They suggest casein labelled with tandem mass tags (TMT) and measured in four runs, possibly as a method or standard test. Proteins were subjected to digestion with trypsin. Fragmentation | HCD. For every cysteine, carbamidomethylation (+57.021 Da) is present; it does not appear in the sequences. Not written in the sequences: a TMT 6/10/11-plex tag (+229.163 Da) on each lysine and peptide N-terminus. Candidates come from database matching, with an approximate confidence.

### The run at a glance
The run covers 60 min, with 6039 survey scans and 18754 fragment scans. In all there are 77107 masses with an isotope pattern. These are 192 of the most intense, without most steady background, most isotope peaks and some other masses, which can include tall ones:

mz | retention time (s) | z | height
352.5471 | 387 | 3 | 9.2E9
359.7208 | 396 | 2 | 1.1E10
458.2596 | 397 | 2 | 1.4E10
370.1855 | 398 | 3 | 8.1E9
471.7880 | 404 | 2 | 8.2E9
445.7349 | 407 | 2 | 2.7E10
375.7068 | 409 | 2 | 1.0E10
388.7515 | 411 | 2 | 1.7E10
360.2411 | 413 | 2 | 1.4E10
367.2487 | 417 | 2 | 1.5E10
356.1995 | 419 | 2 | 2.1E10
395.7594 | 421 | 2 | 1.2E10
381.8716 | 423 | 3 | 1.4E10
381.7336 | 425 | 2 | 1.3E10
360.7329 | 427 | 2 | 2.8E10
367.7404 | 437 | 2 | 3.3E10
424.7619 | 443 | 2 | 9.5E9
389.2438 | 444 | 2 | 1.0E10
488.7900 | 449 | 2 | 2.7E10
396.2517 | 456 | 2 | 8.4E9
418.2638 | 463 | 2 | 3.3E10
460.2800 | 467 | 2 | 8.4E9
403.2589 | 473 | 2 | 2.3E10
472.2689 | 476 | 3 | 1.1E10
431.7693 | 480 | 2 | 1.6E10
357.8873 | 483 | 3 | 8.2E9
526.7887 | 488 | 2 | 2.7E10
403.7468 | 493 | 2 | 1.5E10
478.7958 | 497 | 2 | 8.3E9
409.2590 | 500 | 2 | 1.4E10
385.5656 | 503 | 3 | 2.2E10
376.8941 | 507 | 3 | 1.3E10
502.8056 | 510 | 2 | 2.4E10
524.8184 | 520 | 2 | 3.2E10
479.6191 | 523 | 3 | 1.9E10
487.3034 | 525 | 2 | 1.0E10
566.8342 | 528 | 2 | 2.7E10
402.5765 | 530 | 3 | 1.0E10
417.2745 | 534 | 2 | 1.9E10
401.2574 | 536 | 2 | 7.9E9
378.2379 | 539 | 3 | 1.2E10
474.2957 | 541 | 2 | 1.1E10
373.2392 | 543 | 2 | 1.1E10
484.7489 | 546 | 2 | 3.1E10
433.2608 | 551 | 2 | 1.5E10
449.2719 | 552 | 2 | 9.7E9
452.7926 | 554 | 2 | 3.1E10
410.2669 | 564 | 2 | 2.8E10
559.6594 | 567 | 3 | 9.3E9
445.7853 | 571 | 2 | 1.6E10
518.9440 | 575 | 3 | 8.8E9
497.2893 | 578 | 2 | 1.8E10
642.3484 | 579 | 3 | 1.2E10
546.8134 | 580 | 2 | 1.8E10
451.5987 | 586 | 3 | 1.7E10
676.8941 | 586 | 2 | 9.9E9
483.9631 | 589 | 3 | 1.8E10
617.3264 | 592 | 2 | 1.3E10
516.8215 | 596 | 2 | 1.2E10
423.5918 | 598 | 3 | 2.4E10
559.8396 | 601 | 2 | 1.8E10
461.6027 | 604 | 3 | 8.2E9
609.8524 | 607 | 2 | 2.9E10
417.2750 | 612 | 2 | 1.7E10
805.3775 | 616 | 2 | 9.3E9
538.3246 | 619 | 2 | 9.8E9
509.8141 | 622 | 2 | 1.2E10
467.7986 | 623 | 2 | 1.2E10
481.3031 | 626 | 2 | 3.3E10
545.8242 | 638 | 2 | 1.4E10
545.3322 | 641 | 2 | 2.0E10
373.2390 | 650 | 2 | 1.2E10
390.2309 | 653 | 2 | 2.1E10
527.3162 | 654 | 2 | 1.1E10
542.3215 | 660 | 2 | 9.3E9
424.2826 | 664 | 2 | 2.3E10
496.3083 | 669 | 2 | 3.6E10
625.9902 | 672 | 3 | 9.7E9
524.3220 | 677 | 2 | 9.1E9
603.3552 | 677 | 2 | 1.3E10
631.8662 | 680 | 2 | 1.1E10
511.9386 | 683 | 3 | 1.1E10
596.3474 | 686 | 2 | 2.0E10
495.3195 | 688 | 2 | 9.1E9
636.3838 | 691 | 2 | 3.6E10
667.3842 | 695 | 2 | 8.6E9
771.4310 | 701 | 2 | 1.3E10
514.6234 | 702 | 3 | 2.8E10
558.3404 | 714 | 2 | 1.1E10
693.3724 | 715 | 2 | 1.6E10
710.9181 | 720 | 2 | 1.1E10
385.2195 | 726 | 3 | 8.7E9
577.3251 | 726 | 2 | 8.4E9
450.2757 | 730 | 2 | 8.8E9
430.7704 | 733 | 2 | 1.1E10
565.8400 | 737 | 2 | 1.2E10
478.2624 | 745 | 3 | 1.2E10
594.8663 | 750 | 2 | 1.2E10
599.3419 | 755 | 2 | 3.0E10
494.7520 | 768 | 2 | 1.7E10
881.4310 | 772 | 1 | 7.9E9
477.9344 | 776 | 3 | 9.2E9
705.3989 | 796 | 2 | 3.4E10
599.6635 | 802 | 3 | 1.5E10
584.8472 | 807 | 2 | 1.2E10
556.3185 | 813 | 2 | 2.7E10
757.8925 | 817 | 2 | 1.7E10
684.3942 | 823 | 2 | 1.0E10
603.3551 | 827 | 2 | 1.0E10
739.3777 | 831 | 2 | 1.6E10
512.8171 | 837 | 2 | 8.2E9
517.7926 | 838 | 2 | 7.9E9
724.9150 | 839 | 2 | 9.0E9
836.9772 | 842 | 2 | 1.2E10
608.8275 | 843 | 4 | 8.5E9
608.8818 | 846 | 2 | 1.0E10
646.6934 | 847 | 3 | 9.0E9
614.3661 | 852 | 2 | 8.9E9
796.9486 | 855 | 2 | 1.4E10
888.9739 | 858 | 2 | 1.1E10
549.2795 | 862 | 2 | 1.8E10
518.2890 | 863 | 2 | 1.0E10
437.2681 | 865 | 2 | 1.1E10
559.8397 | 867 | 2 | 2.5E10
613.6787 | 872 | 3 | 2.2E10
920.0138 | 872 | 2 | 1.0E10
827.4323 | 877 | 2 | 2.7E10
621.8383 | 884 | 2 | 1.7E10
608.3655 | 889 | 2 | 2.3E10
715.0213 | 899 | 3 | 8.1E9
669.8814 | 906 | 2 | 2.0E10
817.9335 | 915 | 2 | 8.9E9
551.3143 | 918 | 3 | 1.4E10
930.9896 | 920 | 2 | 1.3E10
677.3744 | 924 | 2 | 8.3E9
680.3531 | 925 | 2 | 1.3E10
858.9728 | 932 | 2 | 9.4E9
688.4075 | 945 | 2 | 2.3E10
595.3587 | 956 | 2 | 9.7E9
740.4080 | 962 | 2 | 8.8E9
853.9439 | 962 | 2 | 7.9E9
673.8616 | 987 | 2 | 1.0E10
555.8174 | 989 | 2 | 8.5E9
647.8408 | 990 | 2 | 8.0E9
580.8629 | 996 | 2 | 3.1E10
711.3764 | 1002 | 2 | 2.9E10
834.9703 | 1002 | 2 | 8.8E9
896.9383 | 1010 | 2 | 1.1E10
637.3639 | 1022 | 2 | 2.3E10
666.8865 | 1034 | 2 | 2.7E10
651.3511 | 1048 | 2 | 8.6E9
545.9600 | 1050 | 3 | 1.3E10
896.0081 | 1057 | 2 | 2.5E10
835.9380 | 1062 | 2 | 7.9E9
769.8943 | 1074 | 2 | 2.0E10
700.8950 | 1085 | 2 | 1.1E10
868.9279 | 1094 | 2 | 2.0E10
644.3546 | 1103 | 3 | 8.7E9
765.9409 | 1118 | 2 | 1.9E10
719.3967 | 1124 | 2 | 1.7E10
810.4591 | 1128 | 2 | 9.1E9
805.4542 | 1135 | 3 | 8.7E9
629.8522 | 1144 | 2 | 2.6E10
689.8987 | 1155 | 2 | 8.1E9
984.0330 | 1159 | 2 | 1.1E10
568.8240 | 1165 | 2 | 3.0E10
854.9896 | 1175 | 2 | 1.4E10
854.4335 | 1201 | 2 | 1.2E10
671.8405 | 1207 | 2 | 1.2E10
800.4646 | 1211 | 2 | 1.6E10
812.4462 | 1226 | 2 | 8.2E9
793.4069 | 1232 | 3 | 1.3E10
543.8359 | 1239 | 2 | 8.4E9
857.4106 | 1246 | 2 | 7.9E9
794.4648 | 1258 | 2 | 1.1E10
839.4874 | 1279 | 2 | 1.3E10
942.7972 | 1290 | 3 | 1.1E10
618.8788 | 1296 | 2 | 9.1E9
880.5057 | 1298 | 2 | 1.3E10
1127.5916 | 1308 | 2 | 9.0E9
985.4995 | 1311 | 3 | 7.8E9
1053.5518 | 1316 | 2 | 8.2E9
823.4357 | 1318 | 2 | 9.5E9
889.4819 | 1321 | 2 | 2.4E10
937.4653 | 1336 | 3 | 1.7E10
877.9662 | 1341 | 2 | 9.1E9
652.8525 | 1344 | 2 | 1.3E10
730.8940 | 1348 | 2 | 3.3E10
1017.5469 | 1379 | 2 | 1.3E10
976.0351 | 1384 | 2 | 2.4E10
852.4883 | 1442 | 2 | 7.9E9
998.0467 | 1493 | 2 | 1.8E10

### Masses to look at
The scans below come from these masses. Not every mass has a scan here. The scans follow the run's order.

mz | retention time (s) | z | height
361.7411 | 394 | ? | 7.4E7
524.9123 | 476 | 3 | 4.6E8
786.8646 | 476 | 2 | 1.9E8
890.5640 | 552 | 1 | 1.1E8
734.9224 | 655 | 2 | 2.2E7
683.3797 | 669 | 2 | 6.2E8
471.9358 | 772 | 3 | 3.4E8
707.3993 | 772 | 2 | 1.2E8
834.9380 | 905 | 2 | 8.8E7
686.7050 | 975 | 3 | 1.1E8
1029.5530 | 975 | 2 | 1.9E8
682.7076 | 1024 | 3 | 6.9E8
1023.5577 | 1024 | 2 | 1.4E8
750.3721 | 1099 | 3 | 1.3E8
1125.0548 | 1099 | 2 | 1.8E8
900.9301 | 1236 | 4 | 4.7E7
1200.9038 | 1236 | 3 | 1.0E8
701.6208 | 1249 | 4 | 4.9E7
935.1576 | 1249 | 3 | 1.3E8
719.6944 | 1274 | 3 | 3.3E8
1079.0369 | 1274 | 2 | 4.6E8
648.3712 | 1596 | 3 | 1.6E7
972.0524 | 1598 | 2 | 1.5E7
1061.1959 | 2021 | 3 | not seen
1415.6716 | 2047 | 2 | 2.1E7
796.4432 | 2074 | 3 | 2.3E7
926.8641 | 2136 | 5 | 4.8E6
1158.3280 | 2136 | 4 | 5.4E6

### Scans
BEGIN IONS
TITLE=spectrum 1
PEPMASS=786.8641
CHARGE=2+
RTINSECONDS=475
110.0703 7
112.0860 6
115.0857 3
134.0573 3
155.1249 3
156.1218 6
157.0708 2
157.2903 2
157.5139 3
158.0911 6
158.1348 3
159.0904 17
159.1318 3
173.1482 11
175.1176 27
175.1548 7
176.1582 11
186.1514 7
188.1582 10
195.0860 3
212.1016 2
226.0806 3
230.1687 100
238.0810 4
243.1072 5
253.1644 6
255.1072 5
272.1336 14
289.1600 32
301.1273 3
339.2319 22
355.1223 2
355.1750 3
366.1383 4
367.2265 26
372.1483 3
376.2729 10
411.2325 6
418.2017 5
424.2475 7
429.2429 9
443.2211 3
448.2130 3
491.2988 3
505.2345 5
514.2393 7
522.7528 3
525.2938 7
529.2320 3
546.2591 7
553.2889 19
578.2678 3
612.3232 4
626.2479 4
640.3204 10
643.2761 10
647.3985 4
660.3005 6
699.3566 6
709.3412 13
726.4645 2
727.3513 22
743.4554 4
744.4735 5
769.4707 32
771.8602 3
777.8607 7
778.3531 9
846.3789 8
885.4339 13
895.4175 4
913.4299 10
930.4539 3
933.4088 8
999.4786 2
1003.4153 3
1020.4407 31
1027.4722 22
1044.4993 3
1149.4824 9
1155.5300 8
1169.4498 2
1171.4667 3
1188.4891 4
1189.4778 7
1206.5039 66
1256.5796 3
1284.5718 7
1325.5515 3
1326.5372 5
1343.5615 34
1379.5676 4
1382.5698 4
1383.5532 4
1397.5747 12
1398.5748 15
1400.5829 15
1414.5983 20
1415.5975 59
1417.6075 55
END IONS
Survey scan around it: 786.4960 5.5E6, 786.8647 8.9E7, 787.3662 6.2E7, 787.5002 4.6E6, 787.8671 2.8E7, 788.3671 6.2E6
Interpreted peaks: 175.12 is y1 +R, 289.16 is y2 +N, 418.20 is y3 +E, 546.26 is y4 +Q, 660.30 is y5 +N, 846.38 is y6 +W, 933.41 is y7 +S, 1020.44 is y8 +S, 1149.48 is y9 +E, 1206.50 is y10 +G, 367.23 is b1 +H, 424.25 is b2 +G, 553.29 is b3 +E, 640.32 is b4 +S, 727.35 is b5 +S, 913.43 is b6 +W, 1027.47 is b7 +N, 514.24 is b7^2, 1155.53 is b8 +Q, 578.27 is b8^2, 1284.57 is b9 +E, 158.09 is y1-17, 272.13 is y2-17, 529.23 is y4-17, 643.28 is y5-17, 1003.42 is y8-17, 1188.49 is y10-18, 1189.48 is y10-17, 709.34 is b5-18, 355.18 is b5-18^2, 895.42 is b6-18, 448.21 is b6-18^2, 505.23 is b7-18^2, 339.23 is a1, 525.29 is a3, 612.32 is a4, 699.36 is a5, 885.43 is a6, 999.48 is a7, 1256.58 is a9, 777.86 is precursor-18^2, 778.35 is precursor-17^2, 243.11 is internal-NQ, 301.13 is internal-WN, 372.15 is internal-NQE, 110.07 is immonium H, 112.09 is immonium R-17, 159.09 is immonium W, 230.17 is cleaved tag
Best candidate: HGESSWNQENR (high, 99%)

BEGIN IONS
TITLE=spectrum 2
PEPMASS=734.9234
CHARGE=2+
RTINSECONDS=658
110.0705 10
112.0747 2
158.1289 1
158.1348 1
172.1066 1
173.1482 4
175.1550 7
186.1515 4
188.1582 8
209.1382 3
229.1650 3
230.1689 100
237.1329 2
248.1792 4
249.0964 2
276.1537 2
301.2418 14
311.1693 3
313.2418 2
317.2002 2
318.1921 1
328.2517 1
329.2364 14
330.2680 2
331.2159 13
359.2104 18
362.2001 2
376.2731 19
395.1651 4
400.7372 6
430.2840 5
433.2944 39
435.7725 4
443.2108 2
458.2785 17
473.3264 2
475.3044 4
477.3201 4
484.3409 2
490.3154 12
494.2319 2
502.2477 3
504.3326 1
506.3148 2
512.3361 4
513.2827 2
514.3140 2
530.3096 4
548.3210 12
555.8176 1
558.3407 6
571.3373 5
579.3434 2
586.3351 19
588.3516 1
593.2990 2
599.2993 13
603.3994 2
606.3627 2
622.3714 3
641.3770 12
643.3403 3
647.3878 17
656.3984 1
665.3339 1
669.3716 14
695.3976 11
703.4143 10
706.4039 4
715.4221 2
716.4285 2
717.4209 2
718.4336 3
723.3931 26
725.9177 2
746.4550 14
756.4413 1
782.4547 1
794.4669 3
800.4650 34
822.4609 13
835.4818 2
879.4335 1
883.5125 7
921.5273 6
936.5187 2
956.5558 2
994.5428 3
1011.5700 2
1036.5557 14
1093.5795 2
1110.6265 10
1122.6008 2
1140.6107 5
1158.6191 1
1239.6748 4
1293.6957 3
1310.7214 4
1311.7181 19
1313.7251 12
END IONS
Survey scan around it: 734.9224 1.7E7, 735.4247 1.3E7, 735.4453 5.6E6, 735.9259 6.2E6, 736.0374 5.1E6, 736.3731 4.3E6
Interpreted peaks: 376.27 is y1 +K, 433.29 is y2 +G, 548.32 is y3 +D, 647.39 is y4 +V, 746.46 is y5 +V, 883.51 is y6 +H, 1011.57 is y7 +Q, 1140.61 is y8 +E, 329.24 is b1 +V, 458.28 is b2 +E, 586.34 is b3 +Q, 723.39 is b4 +H, 362.20 is b4^2, 822.46 is b5 +V, 921.53 is b6 +V, 1036.56 is b7 +D, 1093.58 is b8 +G, 530.31 is y3-18, 994.54 is y7-17, 1122.60 is y8-18, 301.24 is a1, 430.28 is a2, 558.34 is a3, 695.40 is a4, 794.47 is a5, 725.92 is precursor-18^2, 395.17 is internal-EQH, 494.23 is internal-EQHV, 110.07 is immonium H, 230.17 is cleaved tag
Best candidate: VEQHVVDGK (high, 99%)

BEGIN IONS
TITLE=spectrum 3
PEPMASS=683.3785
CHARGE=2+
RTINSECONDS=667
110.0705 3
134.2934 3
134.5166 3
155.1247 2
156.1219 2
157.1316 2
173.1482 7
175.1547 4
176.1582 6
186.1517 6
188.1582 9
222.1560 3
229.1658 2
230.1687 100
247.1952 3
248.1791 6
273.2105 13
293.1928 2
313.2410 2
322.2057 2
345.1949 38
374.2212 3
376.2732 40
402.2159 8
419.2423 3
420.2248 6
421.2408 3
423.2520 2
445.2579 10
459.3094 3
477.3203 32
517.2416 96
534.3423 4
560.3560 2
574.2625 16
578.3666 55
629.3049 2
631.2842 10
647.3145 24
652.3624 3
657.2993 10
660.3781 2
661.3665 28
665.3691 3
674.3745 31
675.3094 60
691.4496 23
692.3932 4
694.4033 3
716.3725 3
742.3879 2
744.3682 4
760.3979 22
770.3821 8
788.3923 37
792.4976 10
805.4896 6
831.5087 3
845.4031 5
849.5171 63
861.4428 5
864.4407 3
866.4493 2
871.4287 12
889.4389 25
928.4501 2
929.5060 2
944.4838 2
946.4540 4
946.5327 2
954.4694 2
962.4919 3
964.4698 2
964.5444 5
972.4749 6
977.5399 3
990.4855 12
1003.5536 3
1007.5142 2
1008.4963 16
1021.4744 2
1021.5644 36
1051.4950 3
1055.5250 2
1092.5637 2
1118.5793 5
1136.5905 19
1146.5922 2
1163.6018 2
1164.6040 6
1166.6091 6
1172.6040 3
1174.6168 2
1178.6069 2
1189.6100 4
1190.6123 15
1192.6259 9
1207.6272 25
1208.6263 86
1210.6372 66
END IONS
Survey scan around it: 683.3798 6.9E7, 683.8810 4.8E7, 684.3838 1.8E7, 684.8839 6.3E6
Interpreted peaks: 376.27 is y1 +K, 477.32 is y2 +T, 578.37 is y3 +T, 691.45 is y4 +I, 792.50 is y5 +T, 849.52 is y6 +G, 964.54 is y7 +D, 1021.56 is y8 +G, 345.19 is b1 +D, 402.22 is b2 +G, 517.24 is b3 +D, 574.26 is b4 +G, 675.31 is b5 +T, 788.39 is b6 +I, 889.44 is b7 +T, 990.49 is b8 +T, 459.31 is y2-18, 560.36 is y3-18, 831.51 is y6-18, 946.53 is y7-18, 1003.55 is y8-18, 657.30 is b5-18, 770.38 is b6-18, 871.43 is b7-18, 972.47 is b8-18, 374.22 is a2, 647.31 is a5, 760.40 is a6, 861.44 is a7, 962.49 is a8, 674.37 is precursor-18^2, 230.17 is cleaved tag
Best candidate: DGDGTITTK (high, 99%)

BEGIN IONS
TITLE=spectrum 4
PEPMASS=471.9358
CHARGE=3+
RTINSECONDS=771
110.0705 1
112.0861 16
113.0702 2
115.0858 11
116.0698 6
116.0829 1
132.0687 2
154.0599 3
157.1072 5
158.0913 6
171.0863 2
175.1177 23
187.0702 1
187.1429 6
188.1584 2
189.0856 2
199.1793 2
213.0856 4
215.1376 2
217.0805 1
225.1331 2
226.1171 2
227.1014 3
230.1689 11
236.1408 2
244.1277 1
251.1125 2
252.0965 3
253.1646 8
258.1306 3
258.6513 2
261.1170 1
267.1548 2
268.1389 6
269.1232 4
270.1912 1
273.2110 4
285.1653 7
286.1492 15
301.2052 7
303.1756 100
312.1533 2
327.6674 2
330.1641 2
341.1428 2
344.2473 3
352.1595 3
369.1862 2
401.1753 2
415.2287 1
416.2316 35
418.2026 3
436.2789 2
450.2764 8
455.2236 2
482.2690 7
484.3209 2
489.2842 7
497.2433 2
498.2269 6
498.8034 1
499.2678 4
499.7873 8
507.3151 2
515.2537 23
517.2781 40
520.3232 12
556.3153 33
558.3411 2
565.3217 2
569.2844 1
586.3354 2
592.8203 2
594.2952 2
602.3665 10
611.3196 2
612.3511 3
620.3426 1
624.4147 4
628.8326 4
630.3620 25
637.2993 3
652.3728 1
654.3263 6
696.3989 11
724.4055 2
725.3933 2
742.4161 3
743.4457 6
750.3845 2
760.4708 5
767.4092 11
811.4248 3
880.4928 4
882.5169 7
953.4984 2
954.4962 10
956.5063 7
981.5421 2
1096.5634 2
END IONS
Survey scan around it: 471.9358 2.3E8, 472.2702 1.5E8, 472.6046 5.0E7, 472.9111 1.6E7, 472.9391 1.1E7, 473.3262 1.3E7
Interpreted peaks: 175.12 is y1 +R, 303.18 is y2 +Q, 418.20 is y3 +D, 515.25 is y4 +P, 258.13 is y4^2, 499.79 is y8^2, 301.21 is b1 +A, 416.23 is b2 +D, 517.28 is b3 +T, 630.36 is b4 +L, 743.45 is b5 +L, 450.28 is b6^2 +R, 498.80 is b7^2 +P, 556.32 is b8^2 +D, 620.34 is b9^2 +Q, 157.11 is y1-18, 158.09 is y1-17, 285.17 is y2-18, 286.15 is y2-17, 401.18 is y3-17, 497.24 is y4-18, 498.23 is y4-17, 654.33 is y5-17, 327.67 is y5-17^2, 767.41 is y6-17, 880.49 is y7-17, 981.54 is y8-17, 1096.56 is y9-17, 499.27 is b3-18, 612.35 is b4-18, 882.52 is b6-17, 273.21 is a1, 489.28 is a3, 602.37 is a4, 187.14 is internal-TL-28, 189.09 is internal-DT-28, 213.09 is internal-PD, 215.14 is internal-TL, 217.08 is internal-DT, 270.19 is internal-LR, 312.15 is internal-DTL-18, 330.16 is internal-DTL, 341.14 is internal-PDQ, 369.19 is internal-RPD, 482.27 is internal-LRPD, 484.32 is internal-TLLR, 112.09 is immonium R-17, 230.17 is cleaved tag
Best candidate: ADTLLRPDQR (high, 99%)

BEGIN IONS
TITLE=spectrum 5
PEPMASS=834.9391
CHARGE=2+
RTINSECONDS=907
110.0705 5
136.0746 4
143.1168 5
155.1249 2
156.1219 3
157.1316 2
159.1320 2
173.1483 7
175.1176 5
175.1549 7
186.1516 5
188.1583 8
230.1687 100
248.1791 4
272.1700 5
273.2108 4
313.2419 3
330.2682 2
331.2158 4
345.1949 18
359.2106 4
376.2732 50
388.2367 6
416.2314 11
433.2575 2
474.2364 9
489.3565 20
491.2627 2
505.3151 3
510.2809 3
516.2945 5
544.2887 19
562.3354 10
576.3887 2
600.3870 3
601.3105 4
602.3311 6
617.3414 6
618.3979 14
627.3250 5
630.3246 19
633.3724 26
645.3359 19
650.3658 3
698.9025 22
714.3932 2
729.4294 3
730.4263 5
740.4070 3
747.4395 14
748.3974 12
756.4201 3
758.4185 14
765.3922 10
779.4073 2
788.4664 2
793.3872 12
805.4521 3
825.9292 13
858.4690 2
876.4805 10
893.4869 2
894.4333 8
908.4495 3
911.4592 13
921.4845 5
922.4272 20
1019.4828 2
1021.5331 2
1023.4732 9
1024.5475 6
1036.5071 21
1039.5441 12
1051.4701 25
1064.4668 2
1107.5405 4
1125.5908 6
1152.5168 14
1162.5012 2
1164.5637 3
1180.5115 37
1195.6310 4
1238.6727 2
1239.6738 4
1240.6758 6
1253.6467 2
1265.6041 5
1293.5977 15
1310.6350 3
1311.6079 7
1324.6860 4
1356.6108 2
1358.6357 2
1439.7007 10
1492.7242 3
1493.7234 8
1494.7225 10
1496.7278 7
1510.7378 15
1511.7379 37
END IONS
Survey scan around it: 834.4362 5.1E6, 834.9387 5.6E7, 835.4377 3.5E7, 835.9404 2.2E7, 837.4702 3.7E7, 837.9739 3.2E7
Interpreted peaks: 376.27 is y1 +K, 505.32 is y2 +E, 562.34 is y3 +G, 633.37 is y4 +A, 748.40 is y5 +D, 911.46 is y6 +Y, 1024.55 is y7 +L, 1125.59 is y8 +T, 1253.65 is y9 +Q, 627.33 is y9^2, 1324.69 is y10 +A, 345.19 is b1 +D, 416.23 is b2 +A, 544.29 is b3 +Q, 645.34 is b4 +T, 758.42 is b5 +L, 921.48 is b6 +Y, 1036.51 is b7 +D, 1107.54 is b8 +A, 1164.56 is b9 +G, 1293.60 is b10 +E, 894.43 is y6-17, 740.41 is b5-18, 1019.48 is b7-17, 388.24 is a2, 516.29 is a3, 617.34 is a4, 730.43 is a5, 893.49 is a6, 1265.60 is a10, 825.93 is precursor-18^2, 136.07 is immonium Y, 230.17 is cleaved tag
Best candidate: DAQTLYDAGEK (high, 99%)

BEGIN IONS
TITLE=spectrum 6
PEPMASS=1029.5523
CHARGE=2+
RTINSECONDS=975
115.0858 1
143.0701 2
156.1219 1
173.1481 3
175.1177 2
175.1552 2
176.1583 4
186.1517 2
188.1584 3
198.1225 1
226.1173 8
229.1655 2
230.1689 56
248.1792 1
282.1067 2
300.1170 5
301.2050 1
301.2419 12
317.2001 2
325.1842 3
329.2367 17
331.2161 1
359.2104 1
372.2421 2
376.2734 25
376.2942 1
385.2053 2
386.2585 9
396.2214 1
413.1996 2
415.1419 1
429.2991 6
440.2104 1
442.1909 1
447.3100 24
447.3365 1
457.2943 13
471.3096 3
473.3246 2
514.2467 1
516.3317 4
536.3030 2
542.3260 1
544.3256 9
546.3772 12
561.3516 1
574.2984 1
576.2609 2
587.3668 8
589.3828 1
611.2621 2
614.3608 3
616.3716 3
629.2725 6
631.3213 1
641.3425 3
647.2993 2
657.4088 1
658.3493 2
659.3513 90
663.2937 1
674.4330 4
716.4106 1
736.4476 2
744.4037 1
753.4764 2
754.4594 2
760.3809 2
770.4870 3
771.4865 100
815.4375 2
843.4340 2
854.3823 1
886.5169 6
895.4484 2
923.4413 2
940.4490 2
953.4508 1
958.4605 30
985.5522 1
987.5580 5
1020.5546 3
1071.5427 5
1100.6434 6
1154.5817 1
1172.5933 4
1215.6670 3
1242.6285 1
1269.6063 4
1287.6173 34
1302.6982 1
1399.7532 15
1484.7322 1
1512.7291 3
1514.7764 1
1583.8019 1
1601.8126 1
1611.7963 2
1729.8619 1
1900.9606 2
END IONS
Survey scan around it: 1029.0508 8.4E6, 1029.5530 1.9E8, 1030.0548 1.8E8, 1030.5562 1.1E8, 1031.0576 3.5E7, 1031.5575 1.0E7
Interpreted peaks: 376.27 is y1 +K, 447.31 is y2 +A, 546.38 is y3 +V, 674.43 is y4 +Q, 771.49 is y5 +P, 886.52 is y6 +D, 987.56 is y7 +T, 1100.64 is y8 +I, 1215.67 is y9 +D, 1302.70 is y10 +S, 1399.75 is y11 +P, 1514.78 is y12 +D, 1601.81 is y13 +S, 1729.86 is y15 +GA, 329.24 is b1 +V, 386.26 is b2 +G, 457.29 is b3 +A, 544.33 is b4 +S, 659.35 is b5 +D, 843.43 is b7 +PS, 958.46 is b8 +D, 1071.54 is b9 +I, 1172.59 is b10 +T, 1287.62 is b11 +D, 1512.73 is b13 +PQ, 1611.80 is b14 +V, 657.41 is y4-17, 754.46 is y5-17, 1583.80 is y13-18, 641.34 is b5-18, 940.45 is b8-18, 1154.58 is b10-18, 1269.61 is b11-18, 301.24 is a1, 429.30 is a3, 516.33 is a4, 815.44 is a7, 1484.73 is a13, 1020.55 is precursor-18^2, 198.12 is internal-PQ-28, 226.12 is internal-PQ, 282.11 is internal-SDP-18, 300.12 is internal-SDP, 325.18 is internal-PQV, 396.22 is internal-PQVA, 413.20 is internal-PSDI, 415.14 is internal-DPSD, 440.21 is internal-DPQV, 442.19 is internal-TDPQ, 514.25 is internal-PSDIT, 629.27 is internal-PSDITD, 230.17 is cleaved tag
Best candidate: VGASDPSDITDPQVAK (high, 99%)

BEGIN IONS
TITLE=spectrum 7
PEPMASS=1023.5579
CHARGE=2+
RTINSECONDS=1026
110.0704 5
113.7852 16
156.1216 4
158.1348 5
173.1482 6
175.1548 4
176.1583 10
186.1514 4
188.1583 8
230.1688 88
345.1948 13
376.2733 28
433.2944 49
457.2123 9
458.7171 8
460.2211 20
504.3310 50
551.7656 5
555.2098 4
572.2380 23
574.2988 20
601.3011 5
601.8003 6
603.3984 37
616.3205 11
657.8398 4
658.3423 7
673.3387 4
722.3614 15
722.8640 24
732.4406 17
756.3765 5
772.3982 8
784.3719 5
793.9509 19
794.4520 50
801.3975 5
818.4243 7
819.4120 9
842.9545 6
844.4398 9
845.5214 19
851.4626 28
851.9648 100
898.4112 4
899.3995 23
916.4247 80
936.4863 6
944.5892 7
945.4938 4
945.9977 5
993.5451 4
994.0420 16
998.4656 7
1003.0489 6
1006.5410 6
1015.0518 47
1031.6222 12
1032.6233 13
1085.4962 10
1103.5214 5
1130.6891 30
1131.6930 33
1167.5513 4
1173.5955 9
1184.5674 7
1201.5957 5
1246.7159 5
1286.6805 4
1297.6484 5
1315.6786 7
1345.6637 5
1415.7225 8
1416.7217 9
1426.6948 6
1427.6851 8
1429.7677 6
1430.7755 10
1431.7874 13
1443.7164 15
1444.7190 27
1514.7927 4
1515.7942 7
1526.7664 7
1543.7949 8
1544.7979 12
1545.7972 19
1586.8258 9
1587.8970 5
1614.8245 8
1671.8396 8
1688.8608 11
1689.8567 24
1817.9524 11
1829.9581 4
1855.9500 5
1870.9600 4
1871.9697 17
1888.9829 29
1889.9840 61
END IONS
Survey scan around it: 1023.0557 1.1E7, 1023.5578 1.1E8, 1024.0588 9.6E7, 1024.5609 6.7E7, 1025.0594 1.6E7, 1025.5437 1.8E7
Interpreted peaks: 376.27 is y1 +K, 433.29 is y2 +G, 504.33 is y3 +A, 603.40 is y4 +V, 732.44 is y5 +E, 845.52 is y6 +L, 944.59 is y7 +V, 1031.62 is y8 +S, 1130.69 is y9 +V, 793.95 is y13^2, 851.46 is y14^2 +D, 345.19 is b1 +D, 460.22 is b2 +D, 616.32 is b3 +R, 673.34 is b4 +G, 801.40 is b5 +Q, 916.42 is b6 +D, 551.77 is b8^2 +VS, 1201.60 is b9 +V, 601.30 is b9^2, 657.84 is b10^2 +L, 1443.72 is b11 +E, 722.36 is b11^2, 842.95 is y14-17^2, 784.37 is b5-17, 898.41 is b6-18, 899.40 is b6-17, 998.47 is b7-17, 1085.50 is b8-17, 1184.57 is b9-17, 1297.65 is b10-17, 1426.69 is b11-17, 1173.60 is a9, 1415.72 is a11, 1015.05 is precursor-17^2, 457.21 is internal-DRGQ, 230.17 is cleaved tag, 601.80 is b9^2 M+1, 722.86 is b11^2 M+1, 1032.62 is y8 M+1, 1131.69 is y9 M+1, 1416.72 is a11 M+1
Best candidate: DDRGQDVSVLEVAGK (high, 99%)

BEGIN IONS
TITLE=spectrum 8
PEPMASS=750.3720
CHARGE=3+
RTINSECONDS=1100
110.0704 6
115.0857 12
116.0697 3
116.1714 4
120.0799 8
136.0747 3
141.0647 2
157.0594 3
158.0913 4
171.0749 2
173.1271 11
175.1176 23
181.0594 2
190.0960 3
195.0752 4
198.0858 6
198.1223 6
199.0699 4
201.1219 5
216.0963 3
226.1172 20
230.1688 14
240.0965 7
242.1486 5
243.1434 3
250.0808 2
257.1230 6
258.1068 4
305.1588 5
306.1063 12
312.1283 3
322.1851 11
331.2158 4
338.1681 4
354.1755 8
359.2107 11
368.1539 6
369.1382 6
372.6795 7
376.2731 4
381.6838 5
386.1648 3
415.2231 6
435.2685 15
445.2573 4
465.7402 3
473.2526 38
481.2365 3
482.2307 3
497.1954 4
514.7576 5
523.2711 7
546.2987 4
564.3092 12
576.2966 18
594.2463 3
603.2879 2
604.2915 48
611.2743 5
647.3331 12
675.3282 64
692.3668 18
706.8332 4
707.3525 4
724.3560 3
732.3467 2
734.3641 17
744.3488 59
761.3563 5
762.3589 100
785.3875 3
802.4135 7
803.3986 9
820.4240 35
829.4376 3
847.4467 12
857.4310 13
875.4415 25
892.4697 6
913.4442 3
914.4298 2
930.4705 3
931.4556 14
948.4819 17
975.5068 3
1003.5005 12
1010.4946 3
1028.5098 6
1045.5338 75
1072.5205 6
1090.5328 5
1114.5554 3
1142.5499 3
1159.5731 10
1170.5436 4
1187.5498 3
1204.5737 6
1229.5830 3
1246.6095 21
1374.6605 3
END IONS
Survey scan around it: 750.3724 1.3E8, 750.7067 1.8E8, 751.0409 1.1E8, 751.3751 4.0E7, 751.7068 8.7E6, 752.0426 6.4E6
Interpreted peaks: 175.12 is y1 +R, 322.19 is y2 +F, 435.27 is y3 +L, 564.31 is y4 +E, 692.37 is y5 +Q, 820.42 is y6 +Q, 948.48 is y7 +Q, 1045.53 is y8 +P, 523.27 is y8^2, 1159.57 is y9 +N, 1246.61 is y10 +S, 1374.66 is y11 +Q, 359.21 is b1 +E, 473.25 is b2 +N, 604.29 is b3 +M, 675.33 is b4 +A, 762.36 is b5 +S, 875.44 is b6 +L, 1003.50 is b7 +Q, 1090.53 is b8 +S, 1204.57 is b9 +N, 158.09 is y1-17, 305.16 is y2-17, 546.30 is y4-18, 802.41 is y6-18, 803.40 is y6-17, 930.47 is y7-18, 931.46 is y7-17, 465.74 is y7-18^2, 1028.51 is y8-17, 514.76 is y8-17^2, 1142.55 is y9-17, 1229.58 is y10-17, 744.35 is b5-18, 857.43 is b6-18, 1072.52 is b8-18, 1187.55 is b9-17, 331.22 is a1, 445.26 is a2, 576.30 is a3, 647.33 is a4, 734.36 is a5, 847.45 is a6, 975.51 is a7, 173.13 is internal-SL-28, 198.09 is internal-QS-18, 198.12 is internal-PQ-28, 201.12 is internal-SL, 216.10 is internal-QS, 226.12 is internal-PQ, 240.10 is internal-QE-18, 242.15 is internal-LQ, 257.12 is internal-QQ, 258.11 is internal-QE, 354.18 is internal-PQQ, 368.15 is internal-QQE-18, 386.16 is internal-QQE, 482.23 is internal-PQQQ, 611.27 is internal-PQQQE, 724.36 is internal-PQQQEL, 120.08 is immonium F, 230.17 is cleaved tag
Best candidate: ENMASLQSNPQQQELFR (high, 99%)

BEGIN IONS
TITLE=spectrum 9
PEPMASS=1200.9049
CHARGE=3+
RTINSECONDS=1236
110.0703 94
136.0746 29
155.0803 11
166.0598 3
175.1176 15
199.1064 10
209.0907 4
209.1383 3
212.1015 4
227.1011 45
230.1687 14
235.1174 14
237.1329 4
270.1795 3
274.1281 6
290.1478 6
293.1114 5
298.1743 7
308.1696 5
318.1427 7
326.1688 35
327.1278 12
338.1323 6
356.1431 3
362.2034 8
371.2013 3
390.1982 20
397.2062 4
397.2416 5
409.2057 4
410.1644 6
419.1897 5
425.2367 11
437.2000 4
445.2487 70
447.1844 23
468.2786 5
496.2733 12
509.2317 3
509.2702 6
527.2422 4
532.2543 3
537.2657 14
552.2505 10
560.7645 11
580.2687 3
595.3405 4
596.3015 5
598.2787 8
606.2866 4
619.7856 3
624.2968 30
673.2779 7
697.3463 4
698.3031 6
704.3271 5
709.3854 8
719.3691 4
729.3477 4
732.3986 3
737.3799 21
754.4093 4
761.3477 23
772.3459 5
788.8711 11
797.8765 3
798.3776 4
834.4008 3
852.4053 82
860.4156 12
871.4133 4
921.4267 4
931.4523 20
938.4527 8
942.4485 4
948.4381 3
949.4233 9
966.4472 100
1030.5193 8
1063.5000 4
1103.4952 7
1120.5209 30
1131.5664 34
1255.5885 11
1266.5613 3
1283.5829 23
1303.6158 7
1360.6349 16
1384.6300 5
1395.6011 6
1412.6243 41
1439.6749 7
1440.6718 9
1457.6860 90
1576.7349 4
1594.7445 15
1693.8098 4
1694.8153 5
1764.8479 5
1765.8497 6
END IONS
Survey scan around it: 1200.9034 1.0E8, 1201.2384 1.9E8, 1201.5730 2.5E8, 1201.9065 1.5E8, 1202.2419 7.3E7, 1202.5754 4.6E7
Interpreted peaks: 175.12 is y1 +R, 445.25 is y4 +GNV, 704.33 is y7 +GSD, 761.35 is y8 +G, 860.42 is y9 +V, 931.45 is y10 +A, 1030.52 is y11 +V, 1131.57 is y12 +T, 1303.62 is y14 +GD, 1360.63 is y15 +G, 1457.69 is y16 +P, 729.35 is y16^2, 1594.74 is y17 +H, 797.88 is y17^2, 1693.81 is y18 +V, 1764.85 is y19 +A, 390.20 is b1 +C, 537.27 is b2 +F, 624.30 is b3 +S, 737.38 is b4 +I, 852.41 is b5 +D, 966.45 is b6 +N, 1063.50 is b7 +P, 1120.52 is b8 +G, 1283.58 is b9 +Y, 1412.62 is b10 +E, 371.20 is y3-17, 1439.67 is y16-18, 1440.67 is y16-17, 1576.73 is y17-18, 788.87 is y17-18^2, 606.29 is b3-18, 719.37 is b4-18, 834.40 is b5-18, 948.44 is b6-18, 949.42 is b6-17, 1103.50 is b8-17, 1266.56 is b9-17, 1395.60 is b10-17, 362.20 is a1, 509.27 is a2, 596.30 is a3, 709.39 is a4, 938.45 is a6, 1255.59 is a9, 1384.63 is a10, 155.08 is internal-PG, 199.11 is internal-EP-28, 209.09 is internal-EP-18, 209.14 is internal-VH-28, 212.10 is internal-NP, 227.10 is internal-EP, 235.12 is internal-HP, 237.13 is internal-VH, 270.18 is internal-VVA, 293.11 is internal-YE, 308.17 is internal-AVH, 318.14 is internal-PGY, 326.17 is internal-PEV, 327.13 is internal-DNP, 338.13 is internal-EPE-18, 356.14 is internal-EPE, 425.24 is internal-PEVV, 447.18 is internal-PGYE, 496.27 is internal-PEVVA, 527.24 is internal-PGGDTV, 595.34 is internal-PEVVAV, 673.28 is internal-PGYEPE, 110.07 is immonium H, 136.07 is immonium Y, 230.17 is cleaved tag, 798.38 is y17^2 M+1, 1694.82 is y18 M+1, 1765.85 is y19 M+1
Best candidate: CFSIDNPGYEPEVVAVHPGGDTVAVGGSDGNVR (high, 99%)

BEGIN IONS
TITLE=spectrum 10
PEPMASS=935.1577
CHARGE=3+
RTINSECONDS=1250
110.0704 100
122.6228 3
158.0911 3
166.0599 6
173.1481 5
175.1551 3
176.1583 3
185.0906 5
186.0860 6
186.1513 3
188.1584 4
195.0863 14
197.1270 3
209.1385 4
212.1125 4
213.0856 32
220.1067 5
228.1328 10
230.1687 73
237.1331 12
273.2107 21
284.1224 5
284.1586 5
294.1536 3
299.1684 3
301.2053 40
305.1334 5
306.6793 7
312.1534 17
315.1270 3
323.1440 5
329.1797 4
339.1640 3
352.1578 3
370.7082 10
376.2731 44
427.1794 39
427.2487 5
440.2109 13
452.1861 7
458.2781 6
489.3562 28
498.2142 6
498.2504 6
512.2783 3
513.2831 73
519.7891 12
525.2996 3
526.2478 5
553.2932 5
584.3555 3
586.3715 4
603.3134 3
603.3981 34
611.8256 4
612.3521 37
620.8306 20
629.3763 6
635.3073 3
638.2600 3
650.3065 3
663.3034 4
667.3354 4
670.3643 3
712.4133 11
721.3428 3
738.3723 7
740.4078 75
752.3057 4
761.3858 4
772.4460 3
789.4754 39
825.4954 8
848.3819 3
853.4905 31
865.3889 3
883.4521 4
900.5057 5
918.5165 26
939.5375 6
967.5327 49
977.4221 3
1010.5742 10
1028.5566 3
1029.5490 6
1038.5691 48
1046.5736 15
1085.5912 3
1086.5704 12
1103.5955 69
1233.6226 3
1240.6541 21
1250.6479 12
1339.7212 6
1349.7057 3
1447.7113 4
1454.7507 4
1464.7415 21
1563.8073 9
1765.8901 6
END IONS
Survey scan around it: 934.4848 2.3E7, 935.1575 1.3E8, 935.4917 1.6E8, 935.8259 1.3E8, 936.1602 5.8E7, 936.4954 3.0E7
Interpreted peaks: 376.27 is y1 +K, 489.36 is y2 +L, 603.40 is y3 +N, 789.48 is y4 +W, 918.52 is y5 +E, 1046.57 is y6 +Q, 1103.60 is y7 +G, 1240.65 is y8 +H, 620.83 is y8^2, 1339.72 is y9 +V, 670.36 is y9^2, 1454.75 is y10 +D, 1765.89 is y13 +PDV, 883.45 is y13^2, 301.21 is b1 +A, 513.28 is b3 +PD, 612.35 is b4 +V, 740.41 is b5 +Q, 853.49 is b6 +L, 967.53 is b7 +N, 1038.57 is b8 +A, 1250.65 is b10 +PD, 1349.71 is b11 +V, 1464.74 is b12 +D, 1563.81 is b13 +V, 586.37 is y3-17, 772.45 is y4-17, 900.51 is y5-18, 1028.56 is y6-18, 1029.55 is y6-17, 1085.59 is y7-18, 1086.57 is y7-17, 611.83 is y8-18^2, 1233.62 is b10-17, 1447.71 is b12-17, 273.21 is a1, 584.36 is a4, 712.41 is a5, 825.50 is a6, 939.54 is a7, 1010.57 is a8, 158.09 is internal-NA-28, 185.09 is internal-PD-28, 186.09 is internal-NA, 195.09 is internal-HG, 209.14 is internal-VH-28, 213.09 is internal-PD, 228.13 is internal-VQ, 237.13 is internal-VH, 284.12 is internal-APD, 294.15 is internal-VHG, 299.17 is internal-LNA, 312.15 is internal-PDV, 315.13 is internal-GQE, 323.14 is internal-HGQ, 352.16 is internal-DVH, 427.18 is internal-PDVD, 440.21 is internal-PDVQ, 452.19 is internal-HGQE, 526.25 is internal-PDVDV, 553.29 is internal-PDVQL, 663.30 is internal-PDVDVH, 667.34 is internal-PDVQLN, 110.07 is immonium H, 230.17 is cleaved tag
Best candidate: APDVQLNAPDVDVHGQEWNLK (high, 99%)

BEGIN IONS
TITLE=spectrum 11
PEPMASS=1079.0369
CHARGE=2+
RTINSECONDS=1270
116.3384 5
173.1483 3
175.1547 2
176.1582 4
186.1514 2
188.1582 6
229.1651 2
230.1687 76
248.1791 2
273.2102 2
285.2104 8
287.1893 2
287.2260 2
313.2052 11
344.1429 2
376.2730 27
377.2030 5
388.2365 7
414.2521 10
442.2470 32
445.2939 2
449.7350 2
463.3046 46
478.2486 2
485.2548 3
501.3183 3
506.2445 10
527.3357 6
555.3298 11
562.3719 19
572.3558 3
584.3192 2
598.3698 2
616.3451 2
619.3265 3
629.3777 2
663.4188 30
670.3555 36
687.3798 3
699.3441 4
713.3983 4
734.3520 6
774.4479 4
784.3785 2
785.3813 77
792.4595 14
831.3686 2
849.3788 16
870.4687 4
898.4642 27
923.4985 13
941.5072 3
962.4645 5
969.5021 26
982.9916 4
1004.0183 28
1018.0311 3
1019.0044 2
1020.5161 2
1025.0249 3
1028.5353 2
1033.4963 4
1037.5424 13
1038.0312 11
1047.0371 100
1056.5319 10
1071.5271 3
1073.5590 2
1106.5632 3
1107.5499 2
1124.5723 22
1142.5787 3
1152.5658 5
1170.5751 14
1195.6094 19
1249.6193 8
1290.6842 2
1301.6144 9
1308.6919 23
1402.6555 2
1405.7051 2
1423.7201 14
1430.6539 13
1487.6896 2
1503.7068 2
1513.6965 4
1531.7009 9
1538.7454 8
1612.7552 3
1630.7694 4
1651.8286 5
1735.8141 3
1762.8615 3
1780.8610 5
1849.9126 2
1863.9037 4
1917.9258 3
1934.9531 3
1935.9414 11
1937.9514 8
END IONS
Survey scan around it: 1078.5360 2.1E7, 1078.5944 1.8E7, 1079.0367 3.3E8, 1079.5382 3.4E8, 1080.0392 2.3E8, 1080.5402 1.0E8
Interpreted peaks: 376.27 is y1 +K, 463.30 is y2 +S, 562.37 is y3 +V, 663.42 is y4 +T, 792.46 is y5 +E, 923.50 is y6 +M, 1037.54 is y7 +N, 1124.57 is y8 +S, 1195.61 is y9 +A, 1308.69 is y10 +L, 1423.72 is y11 +D, 1538.75 is y12 +D, 1651.83 is y13 +I, 1780.86 is y14 +E, 377.20 is b1 +M[Oxidation], 506.24 is b2 +E, 619.33 is b3 +I, 734.35 is b4 +D, 849.38 is b5 +D, 962.46 is b6 +L, 1033.50 is b7 +A, 445.29 is y2-18, 774.45 is y5-18, 1020.52 is y7-17, 1106.56 is y8-18, 1107.55 is y8-17, 1290.68 is y10-18, 1405.71 is y11-18, 1762.86 is y14-18, 442.25 is b2-64, 555.33 is b3-64, 670.36 is b4-64, 785.38 is b5-64, 831.37 is b5-18, 898.46 is b6-64, 969.50 is b7-64, 1056.53 is b8-64, 1170.58 is b9-64, 1301.61 is b10-64, 1430.65 is b11-64, 1531.70 is b12-64, 1630.77 is b13-64, 478.25 is a2, 1047.04 is precursor-64^2, 344.14 is internal-IDD, 230.17 is cleaved tag
Best candidate: M[Oxidation]EIDDLASNMETVSK (high, 99%)

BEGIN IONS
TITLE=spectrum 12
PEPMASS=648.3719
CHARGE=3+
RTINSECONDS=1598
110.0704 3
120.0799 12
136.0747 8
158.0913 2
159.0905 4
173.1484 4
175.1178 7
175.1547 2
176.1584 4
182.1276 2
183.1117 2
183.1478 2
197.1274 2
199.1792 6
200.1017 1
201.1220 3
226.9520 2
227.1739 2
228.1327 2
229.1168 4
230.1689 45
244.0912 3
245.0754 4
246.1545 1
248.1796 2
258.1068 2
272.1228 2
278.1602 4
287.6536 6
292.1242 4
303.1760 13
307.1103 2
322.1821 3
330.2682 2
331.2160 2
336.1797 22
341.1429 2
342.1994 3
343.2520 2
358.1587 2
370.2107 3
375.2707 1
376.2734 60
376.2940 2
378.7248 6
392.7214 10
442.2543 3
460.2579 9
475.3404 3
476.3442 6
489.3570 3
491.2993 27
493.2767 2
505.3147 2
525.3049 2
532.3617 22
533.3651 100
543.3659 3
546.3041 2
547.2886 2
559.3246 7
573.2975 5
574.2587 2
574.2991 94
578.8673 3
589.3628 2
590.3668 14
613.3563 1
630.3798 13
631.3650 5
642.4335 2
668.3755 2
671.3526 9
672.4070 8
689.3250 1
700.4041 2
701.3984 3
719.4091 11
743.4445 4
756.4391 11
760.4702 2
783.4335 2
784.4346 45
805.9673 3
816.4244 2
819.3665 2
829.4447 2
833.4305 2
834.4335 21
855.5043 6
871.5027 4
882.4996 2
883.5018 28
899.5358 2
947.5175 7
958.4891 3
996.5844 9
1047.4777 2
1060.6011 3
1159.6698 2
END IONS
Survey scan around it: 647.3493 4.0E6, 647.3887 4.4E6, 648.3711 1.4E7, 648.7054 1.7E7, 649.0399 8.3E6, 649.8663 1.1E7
Interpreted peaks: 376.27 is y1 +K, 491.30 is y2 +D, 246.15 is y2^2, 590.37 is y3 +V, 719.41 is y4 +E, 834.43 is y5 +D, 947.52 is y6 +I, 1060.60 is y7 +L, 1159.67 is y8 +V, 331.22 is b1 +T, 460.26 is b2 +E, 574.30 is b3 +N, 671.35 is b4 +P, 784.43 is b5 +L, 883.50 is b6 +V, 996.58 is b7 +L, 701.40 is y4-18, 816.42 is y5-18, 546.30 is a3, 756.44 is a5, 855.50 is a6, 199.18 is internal-LI-28, 201.12 is internal-ID-28, 227.17 is internal-LI, 229.12 is internal-ID, 244.09 is internal-EN, 245.08 is internal-DE, 341.14 is internal-ENP, 342.20 is internal-LID, 358.16 is internal-IDE, 230.17 is cleaved tag
Best candidate: TENPLVLIDEVDK (high, 99%)

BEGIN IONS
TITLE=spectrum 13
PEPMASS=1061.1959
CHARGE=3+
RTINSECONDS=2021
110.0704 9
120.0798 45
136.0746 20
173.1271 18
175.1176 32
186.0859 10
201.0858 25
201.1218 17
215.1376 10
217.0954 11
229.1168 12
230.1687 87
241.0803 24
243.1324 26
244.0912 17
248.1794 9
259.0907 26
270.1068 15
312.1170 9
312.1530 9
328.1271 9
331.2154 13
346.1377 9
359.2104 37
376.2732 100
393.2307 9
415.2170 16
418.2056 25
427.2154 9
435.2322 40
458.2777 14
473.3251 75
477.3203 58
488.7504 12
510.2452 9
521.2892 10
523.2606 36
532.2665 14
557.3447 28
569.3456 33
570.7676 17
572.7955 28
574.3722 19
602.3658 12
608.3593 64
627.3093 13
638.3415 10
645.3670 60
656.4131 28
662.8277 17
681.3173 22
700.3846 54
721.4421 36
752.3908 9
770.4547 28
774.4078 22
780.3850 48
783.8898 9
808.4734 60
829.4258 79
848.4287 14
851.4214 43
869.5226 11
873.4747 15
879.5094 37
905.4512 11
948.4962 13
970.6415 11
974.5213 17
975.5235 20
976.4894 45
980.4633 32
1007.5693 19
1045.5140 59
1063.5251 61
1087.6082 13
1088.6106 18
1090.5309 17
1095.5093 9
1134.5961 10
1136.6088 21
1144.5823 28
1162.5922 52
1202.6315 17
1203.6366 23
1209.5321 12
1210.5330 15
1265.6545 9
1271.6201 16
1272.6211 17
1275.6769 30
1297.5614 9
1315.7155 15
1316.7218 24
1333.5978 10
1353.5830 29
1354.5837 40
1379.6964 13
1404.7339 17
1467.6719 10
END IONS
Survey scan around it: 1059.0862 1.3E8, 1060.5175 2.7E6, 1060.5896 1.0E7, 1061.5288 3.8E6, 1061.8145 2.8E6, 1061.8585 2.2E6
Interpreted peaks: 175.12 is y1 +R, 435.23 is y3 +PY, 645.37 is y5 +PI, 774.41 is y6 +E, 873.47 is y7 +V, 974.52 is y8 +T, 1087.61 is y9 +L, 1202.63 is y10 +D, 1315.72 is y11 +L, 393.23 is b1 +Y, 521.29 is b2 +Q, 681.32 is b3 +C, 780.39 is b4 +V, 851.42 is b5 +A, 980.46 is b6 +E, 1209.53 is b8 +ND, 1353.58 is b10 +SG, 418.21 is y3-17, 752.39 is a4, 136.07 is immonium Y, 230.17 is cleaved tag, 975.52 is y8 M+1, 1203.64 is y10 M+1, 1210.53 is b8 M+1, 1316.72 is y11 M+1, 1354.58 is b10 M+1
Best candidate: YQCVAENDSGIAESILDLTVEPIPYR (high, 99%)

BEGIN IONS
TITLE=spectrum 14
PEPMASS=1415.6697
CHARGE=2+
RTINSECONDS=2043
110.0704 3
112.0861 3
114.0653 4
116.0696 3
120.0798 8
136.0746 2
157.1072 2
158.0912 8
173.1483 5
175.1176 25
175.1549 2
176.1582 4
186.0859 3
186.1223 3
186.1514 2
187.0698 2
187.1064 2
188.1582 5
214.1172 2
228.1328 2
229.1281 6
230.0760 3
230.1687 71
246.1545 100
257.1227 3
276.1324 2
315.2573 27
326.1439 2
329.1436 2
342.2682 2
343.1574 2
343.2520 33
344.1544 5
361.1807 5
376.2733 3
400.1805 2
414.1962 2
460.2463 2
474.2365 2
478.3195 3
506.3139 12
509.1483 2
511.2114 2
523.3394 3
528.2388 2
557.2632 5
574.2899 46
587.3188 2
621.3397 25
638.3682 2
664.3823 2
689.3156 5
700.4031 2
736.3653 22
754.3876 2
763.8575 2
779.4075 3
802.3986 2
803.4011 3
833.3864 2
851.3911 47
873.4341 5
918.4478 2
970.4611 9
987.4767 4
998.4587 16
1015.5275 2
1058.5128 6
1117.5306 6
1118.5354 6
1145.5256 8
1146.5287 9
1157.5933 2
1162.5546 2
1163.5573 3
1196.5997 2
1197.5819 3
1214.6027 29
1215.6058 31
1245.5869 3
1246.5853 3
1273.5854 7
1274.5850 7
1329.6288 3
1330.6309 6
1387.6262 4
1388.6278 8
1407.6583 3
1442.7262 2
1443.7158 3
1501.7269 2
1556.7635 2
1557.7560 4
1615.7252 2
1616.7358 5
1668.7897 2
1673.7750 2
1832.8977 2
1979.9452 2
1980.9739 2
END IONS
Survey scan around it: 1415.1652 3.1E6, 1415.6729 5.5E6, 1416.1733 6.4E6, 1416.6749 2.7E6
Interpreted peaks: 175.12 is y1 +R, 246.15 is y2 +A, 361.18 is y3 +D, 460.25 is y4 +V, 574.29 is y5 +N, 689.32 is y6 +D, 802.40 is y7 +L, 873.43 is y8 +A, 987.48 is y9 +N, 1058.51 is y10 +A, 1214.60 is y12 +GV, 1329.63 is y13 +D, 1556.76 is y15 +NL, 343.25 is b1 +I, 506.31 is b2 +Y, 621.34 is b3 +D, 736.37 is b4 +D, 851.39 is b5 +D, 998.46 is b6 +F, 1145.53 is b7 +F, 1273.59 is b8 +Q, 1387.63 is b9 +N, 1615.73 is b11 +LD, 157.11 is y1-18, 158.09 is y1-17, 229.13 is y2-17, 344.15 is y3-17, 557.26 is y5-17, 1196.60 is y12-18, 1197.58 is y12-17, 833.39 is b5-18, 315.26 is a1, 478.32 is a2, 970.46 is a6, 1117.53 is a7, 1245.59 is a8, 186.09 is internal-AN, 186.12 is internal-NV-28, 187.07 is internal-DA, 214.12 is internal-NV, 228.13 is internal-NL, 230.08 is internal-DN, 257.12 is internal-ANA, 276.13 is internal-FQ, 329.14 is internal-DNV, 343.16 is internal-NLD, 400.18 is internal-NLDG, 414.20 is internal-NALD, 509.15 is internal-YDDD, 112.09 is immonium R-17, 120.08 is immonium F, 136.07 is immonium Y, 230.17 is cleaved tag, 803.40 is y7 M+1, 1118.54 is a7 M+1, 1146.53 is b7 M+1, 1215.61 is y12 M+1, 1246.59 is a8 M+1, 1274.59 is b8 M+1, 1330.63 is y13 M+1, 1388.63 is b9 M+1, 1557.76 is y15 M+1, 1616.74 is b11 M+1
Best candidate: IYDDDFFQNLDGVANALDNVDAR selected as M+1 (fairly high, 85%)

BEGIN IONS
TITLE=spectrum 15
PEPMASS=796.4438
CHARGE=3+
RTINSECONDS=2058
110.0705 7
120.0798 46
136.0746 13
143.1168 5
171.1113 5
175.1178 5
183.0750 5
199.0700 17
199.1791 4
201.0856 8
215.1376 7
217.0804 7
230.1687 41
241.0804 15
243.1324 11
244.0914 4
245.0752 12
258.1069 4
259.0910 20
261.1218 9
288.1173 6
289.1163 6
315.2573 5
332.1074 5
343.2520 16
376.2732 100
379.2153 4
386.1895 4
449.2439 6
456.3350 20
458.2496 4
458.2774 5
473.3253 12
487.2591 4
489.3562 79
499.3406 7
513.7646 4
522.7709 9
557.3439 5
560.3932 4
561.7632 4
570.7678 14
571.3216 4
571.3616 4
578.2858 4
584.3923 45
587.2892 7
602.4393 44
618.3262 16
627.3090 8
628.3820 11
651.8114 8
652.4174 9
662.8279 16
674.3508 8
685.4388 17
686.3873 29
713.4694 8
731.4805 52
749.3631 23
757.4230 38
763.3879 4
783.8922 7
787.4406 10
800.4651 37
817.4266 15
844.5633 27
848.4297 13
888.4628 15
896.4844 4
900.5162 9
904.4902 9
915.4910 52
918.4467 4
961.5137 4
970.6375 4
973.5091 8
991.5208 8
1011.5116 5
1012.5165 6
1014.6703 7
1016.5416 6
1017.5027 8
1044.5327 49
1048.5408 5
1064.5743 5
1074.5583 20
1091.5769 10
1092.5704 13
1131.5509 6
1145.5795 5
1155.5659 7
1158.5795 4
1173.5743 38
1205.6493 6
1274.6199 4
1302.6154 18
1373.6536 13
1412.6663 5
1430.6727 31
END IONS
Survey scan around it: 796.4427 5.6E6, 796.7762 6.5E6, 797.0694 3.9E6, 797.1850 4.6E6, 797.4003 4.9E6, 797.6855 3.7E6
Interpreted peaks: 376.27 is y1 +K, 489.36 is y2 +L, 602.44 is y3 +L, 731.48 is y4 +E, 844.56 is y5 +L, 1014.67 is y7 +GL, 343.25 is b1 +L, 456.34 is b2 +L, 584.39 is b3 +Q, 685.44 is b4 +T, 800.47 is b5 +D, 915.49 is b6 +D, 1044.53 is b7 +E, 1173.57 is b8 +E, 1302.62 is b9 +E, 1373.65 is b10 +A, 1430.67 is b11 +G, 713.47 is y4-18, 1155.57 is b8-18, 1412.67 is b11-18, 315.26 is a1, 1016.54 is a7, 1145.58 is a8, 1274.62 is a9, 143.12 is internal-GL-28, 171.11 is internal-GL, 183.08 is internal-EA-18, 199.07 is internal-TD-18, 201.09 is internal-EA, 215.14 is internal-LE-28, 217.08 is internal-TD, 241.08 is internal-EE-18, 243.13 is internal-LE, 245.08 is internal-DE, 258.11 is internal-EAG, 259.09 is internal-EE, 332.11 is internal-TDD, 230.17 is cleaved tag
Best candidate: LLQTDDEEEAGLLELLK (high, 99%)

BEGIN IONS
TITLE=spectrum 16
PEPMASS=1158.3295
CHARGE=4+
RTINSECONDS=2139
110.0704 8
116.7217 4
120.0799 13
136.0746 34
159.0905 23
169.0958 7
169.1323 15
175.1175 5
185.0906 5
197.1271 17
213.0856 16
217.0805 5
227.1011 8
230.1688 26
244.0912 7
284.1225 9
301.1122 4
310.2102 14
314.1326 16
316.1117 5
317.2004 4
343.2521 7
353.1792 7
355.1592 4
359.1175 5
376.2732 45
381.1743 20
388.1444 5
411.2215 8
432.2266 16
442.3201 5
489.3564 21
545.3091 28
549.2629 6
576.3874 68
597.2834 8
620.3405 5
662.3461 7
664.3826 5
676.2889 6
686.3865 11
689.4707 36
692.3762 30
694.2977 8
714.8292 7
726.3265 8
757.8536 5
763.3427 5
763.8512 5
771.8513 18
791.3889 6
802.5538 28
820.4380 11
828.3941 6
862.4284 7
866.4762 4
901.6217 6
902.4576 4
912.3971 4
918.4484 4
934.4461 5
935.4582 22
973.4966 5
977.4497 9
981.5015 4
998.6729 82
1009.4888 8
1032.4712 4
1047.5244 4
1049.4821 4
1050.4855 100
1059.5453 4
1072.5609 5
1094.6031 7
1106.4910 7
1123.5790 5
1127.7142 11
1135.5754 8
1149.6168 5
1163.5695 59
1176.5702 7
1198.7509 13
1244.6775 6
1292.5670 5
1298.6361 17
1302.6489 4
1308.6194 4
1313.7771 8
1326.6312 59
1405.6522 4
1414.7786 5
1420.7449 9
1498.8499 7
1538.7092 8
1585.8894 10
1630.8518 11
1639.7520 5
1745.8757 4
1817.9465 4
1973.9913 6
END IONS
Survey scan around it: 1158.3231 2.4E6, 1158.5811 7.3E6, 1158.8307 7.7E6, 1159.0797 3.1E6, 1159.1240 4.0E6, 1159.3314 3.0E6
Interpreted peaks: 376.27 is y1 +K, 489.36 is y2 +L, 576.39 is y3 +S, 689.47 is y4 +I, 802.55 is y5 +L, 901.62 is y6 +V, 998.67 is y7 +P, 1127.71 is y8 +E, 1198.75 is y9 +A, 1313.78 is y10 +D, 1498.85 is y12 +GQ, 1585.89 is y13 +S, 317.20 is b1 +S, 432.23 is b2 +D, 545.31 is b3 +L, 692.38 is b4 +F, 820.44 is b5 +Q, 935.46 is b6 +D, 1050.49 is b7 +D, 1163.57 is b8 +L, 1326.63 is b9 +Y, 1538.71 is b11 +PD, 1639.75 is b12 +T, 1032.47 is b7-18, 1308.62 is b9-18, 664.38 is a4, 1135.58 is a8, 1298.64 is a9, 169.10 is internal-PA, 169.13 is internal-PV-28, 185.09 is internal-PD-28, 197.13 is internal-PV, 213.09 is internal-PD, 217.08 is internal-DT, 227.10 is internal-PE, 244.09 is internal-QD, 284.12 is internal-GPE, 301.11 is internal-GQD, 310.21 is internal-PVL, 314.13 is internal-PDT, 316.11 is internal-EAD, 353.18 is internal-TPGP, 359.12 is internal-QDD, 381.17 is internal-PGPE, 388.14 is internal-SGQD, 411.22 is internal-EPAL, 549.26 is internal-PGPEPA, 597.28 is internal-PALEAD, 120.08 is immonium F, 136.07 is immonium Y, 159.09 is immonium W, 230.17 is cleaved tag
Best candidate: SDLFQDDLYPDTPGPEPALEADEWLSGQDAEPVLISLK selected as M+1 (high, 99%)

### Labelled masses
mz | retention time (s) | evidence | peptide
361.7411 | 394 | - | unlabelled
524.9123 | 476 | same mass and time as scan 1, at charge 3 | HGESSWNQENR
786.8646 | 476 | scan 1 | HGESSWNQENR
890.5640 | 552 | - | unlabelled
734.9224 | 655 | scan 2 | VEQHVVDGK
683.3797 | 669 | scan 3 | DGDGTITTK
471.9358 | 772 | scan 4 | ADTLLRPDQR
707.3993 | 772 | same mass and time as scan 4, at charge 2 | ADTLLRPDQR
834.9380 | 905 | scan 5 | DAQTLYDAGEK
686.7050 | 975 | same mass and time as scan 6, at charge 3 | VGASDPSDITDPQVAK
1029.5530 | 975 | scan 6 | VGASDPSDITDPQVAK
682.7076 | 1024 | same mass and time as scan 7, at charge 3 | DDRGQDVSVLEVAGK
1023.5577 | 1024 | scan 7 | DDRGQDVSVLEVAGK
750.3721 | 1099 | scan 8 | ENMASLQSNPQQQELFR
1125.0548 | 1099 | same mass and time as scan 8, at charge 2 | ENMASLQSNPQQQELFR
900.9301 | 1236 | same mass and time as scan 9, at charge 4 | CFSIDNPGYEPEVVAVHPGGDTVAVGGSDGNVR
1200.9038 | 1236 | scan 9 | CFSIDNPGYEPEVVAVHPGGDTVAVGGSDGNVR
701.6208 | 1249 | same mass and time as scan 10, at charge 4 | APDVQLNAPDVDVHGQEWNLK
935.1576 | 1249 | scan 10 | APDVQLNAPDVDVHGQEWNLK
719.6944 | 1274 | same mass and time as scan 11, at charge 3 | M[Oxidation]EIDDLASNMETVSK
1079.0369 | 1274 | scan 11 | M[Oxidation]EIDDLASNMETVSK
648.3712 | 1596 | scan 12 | TENPLVLIDEVDK
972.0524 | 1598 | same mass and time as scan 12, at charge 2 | TENPLVLIDEVDK
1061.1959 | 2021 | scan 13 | YQCVAENDSGIAESILDLTVEPIPYR
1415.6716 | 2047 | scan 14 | IYDDDFFQNLDGVANALDNVDAR selected as M+1
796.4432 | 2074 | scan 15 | LLQTDDEEEAGLLELLK
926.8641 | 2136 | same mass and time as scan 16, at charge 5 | SDLFQDDLYPDTPGPEPALEADEWLSGQDAEPVLISLK selected as M+1
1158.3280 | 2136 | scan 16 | SDLFQDDLYPDTPGPEPALEADEWLSGQDAEPVLISLK selected as M+1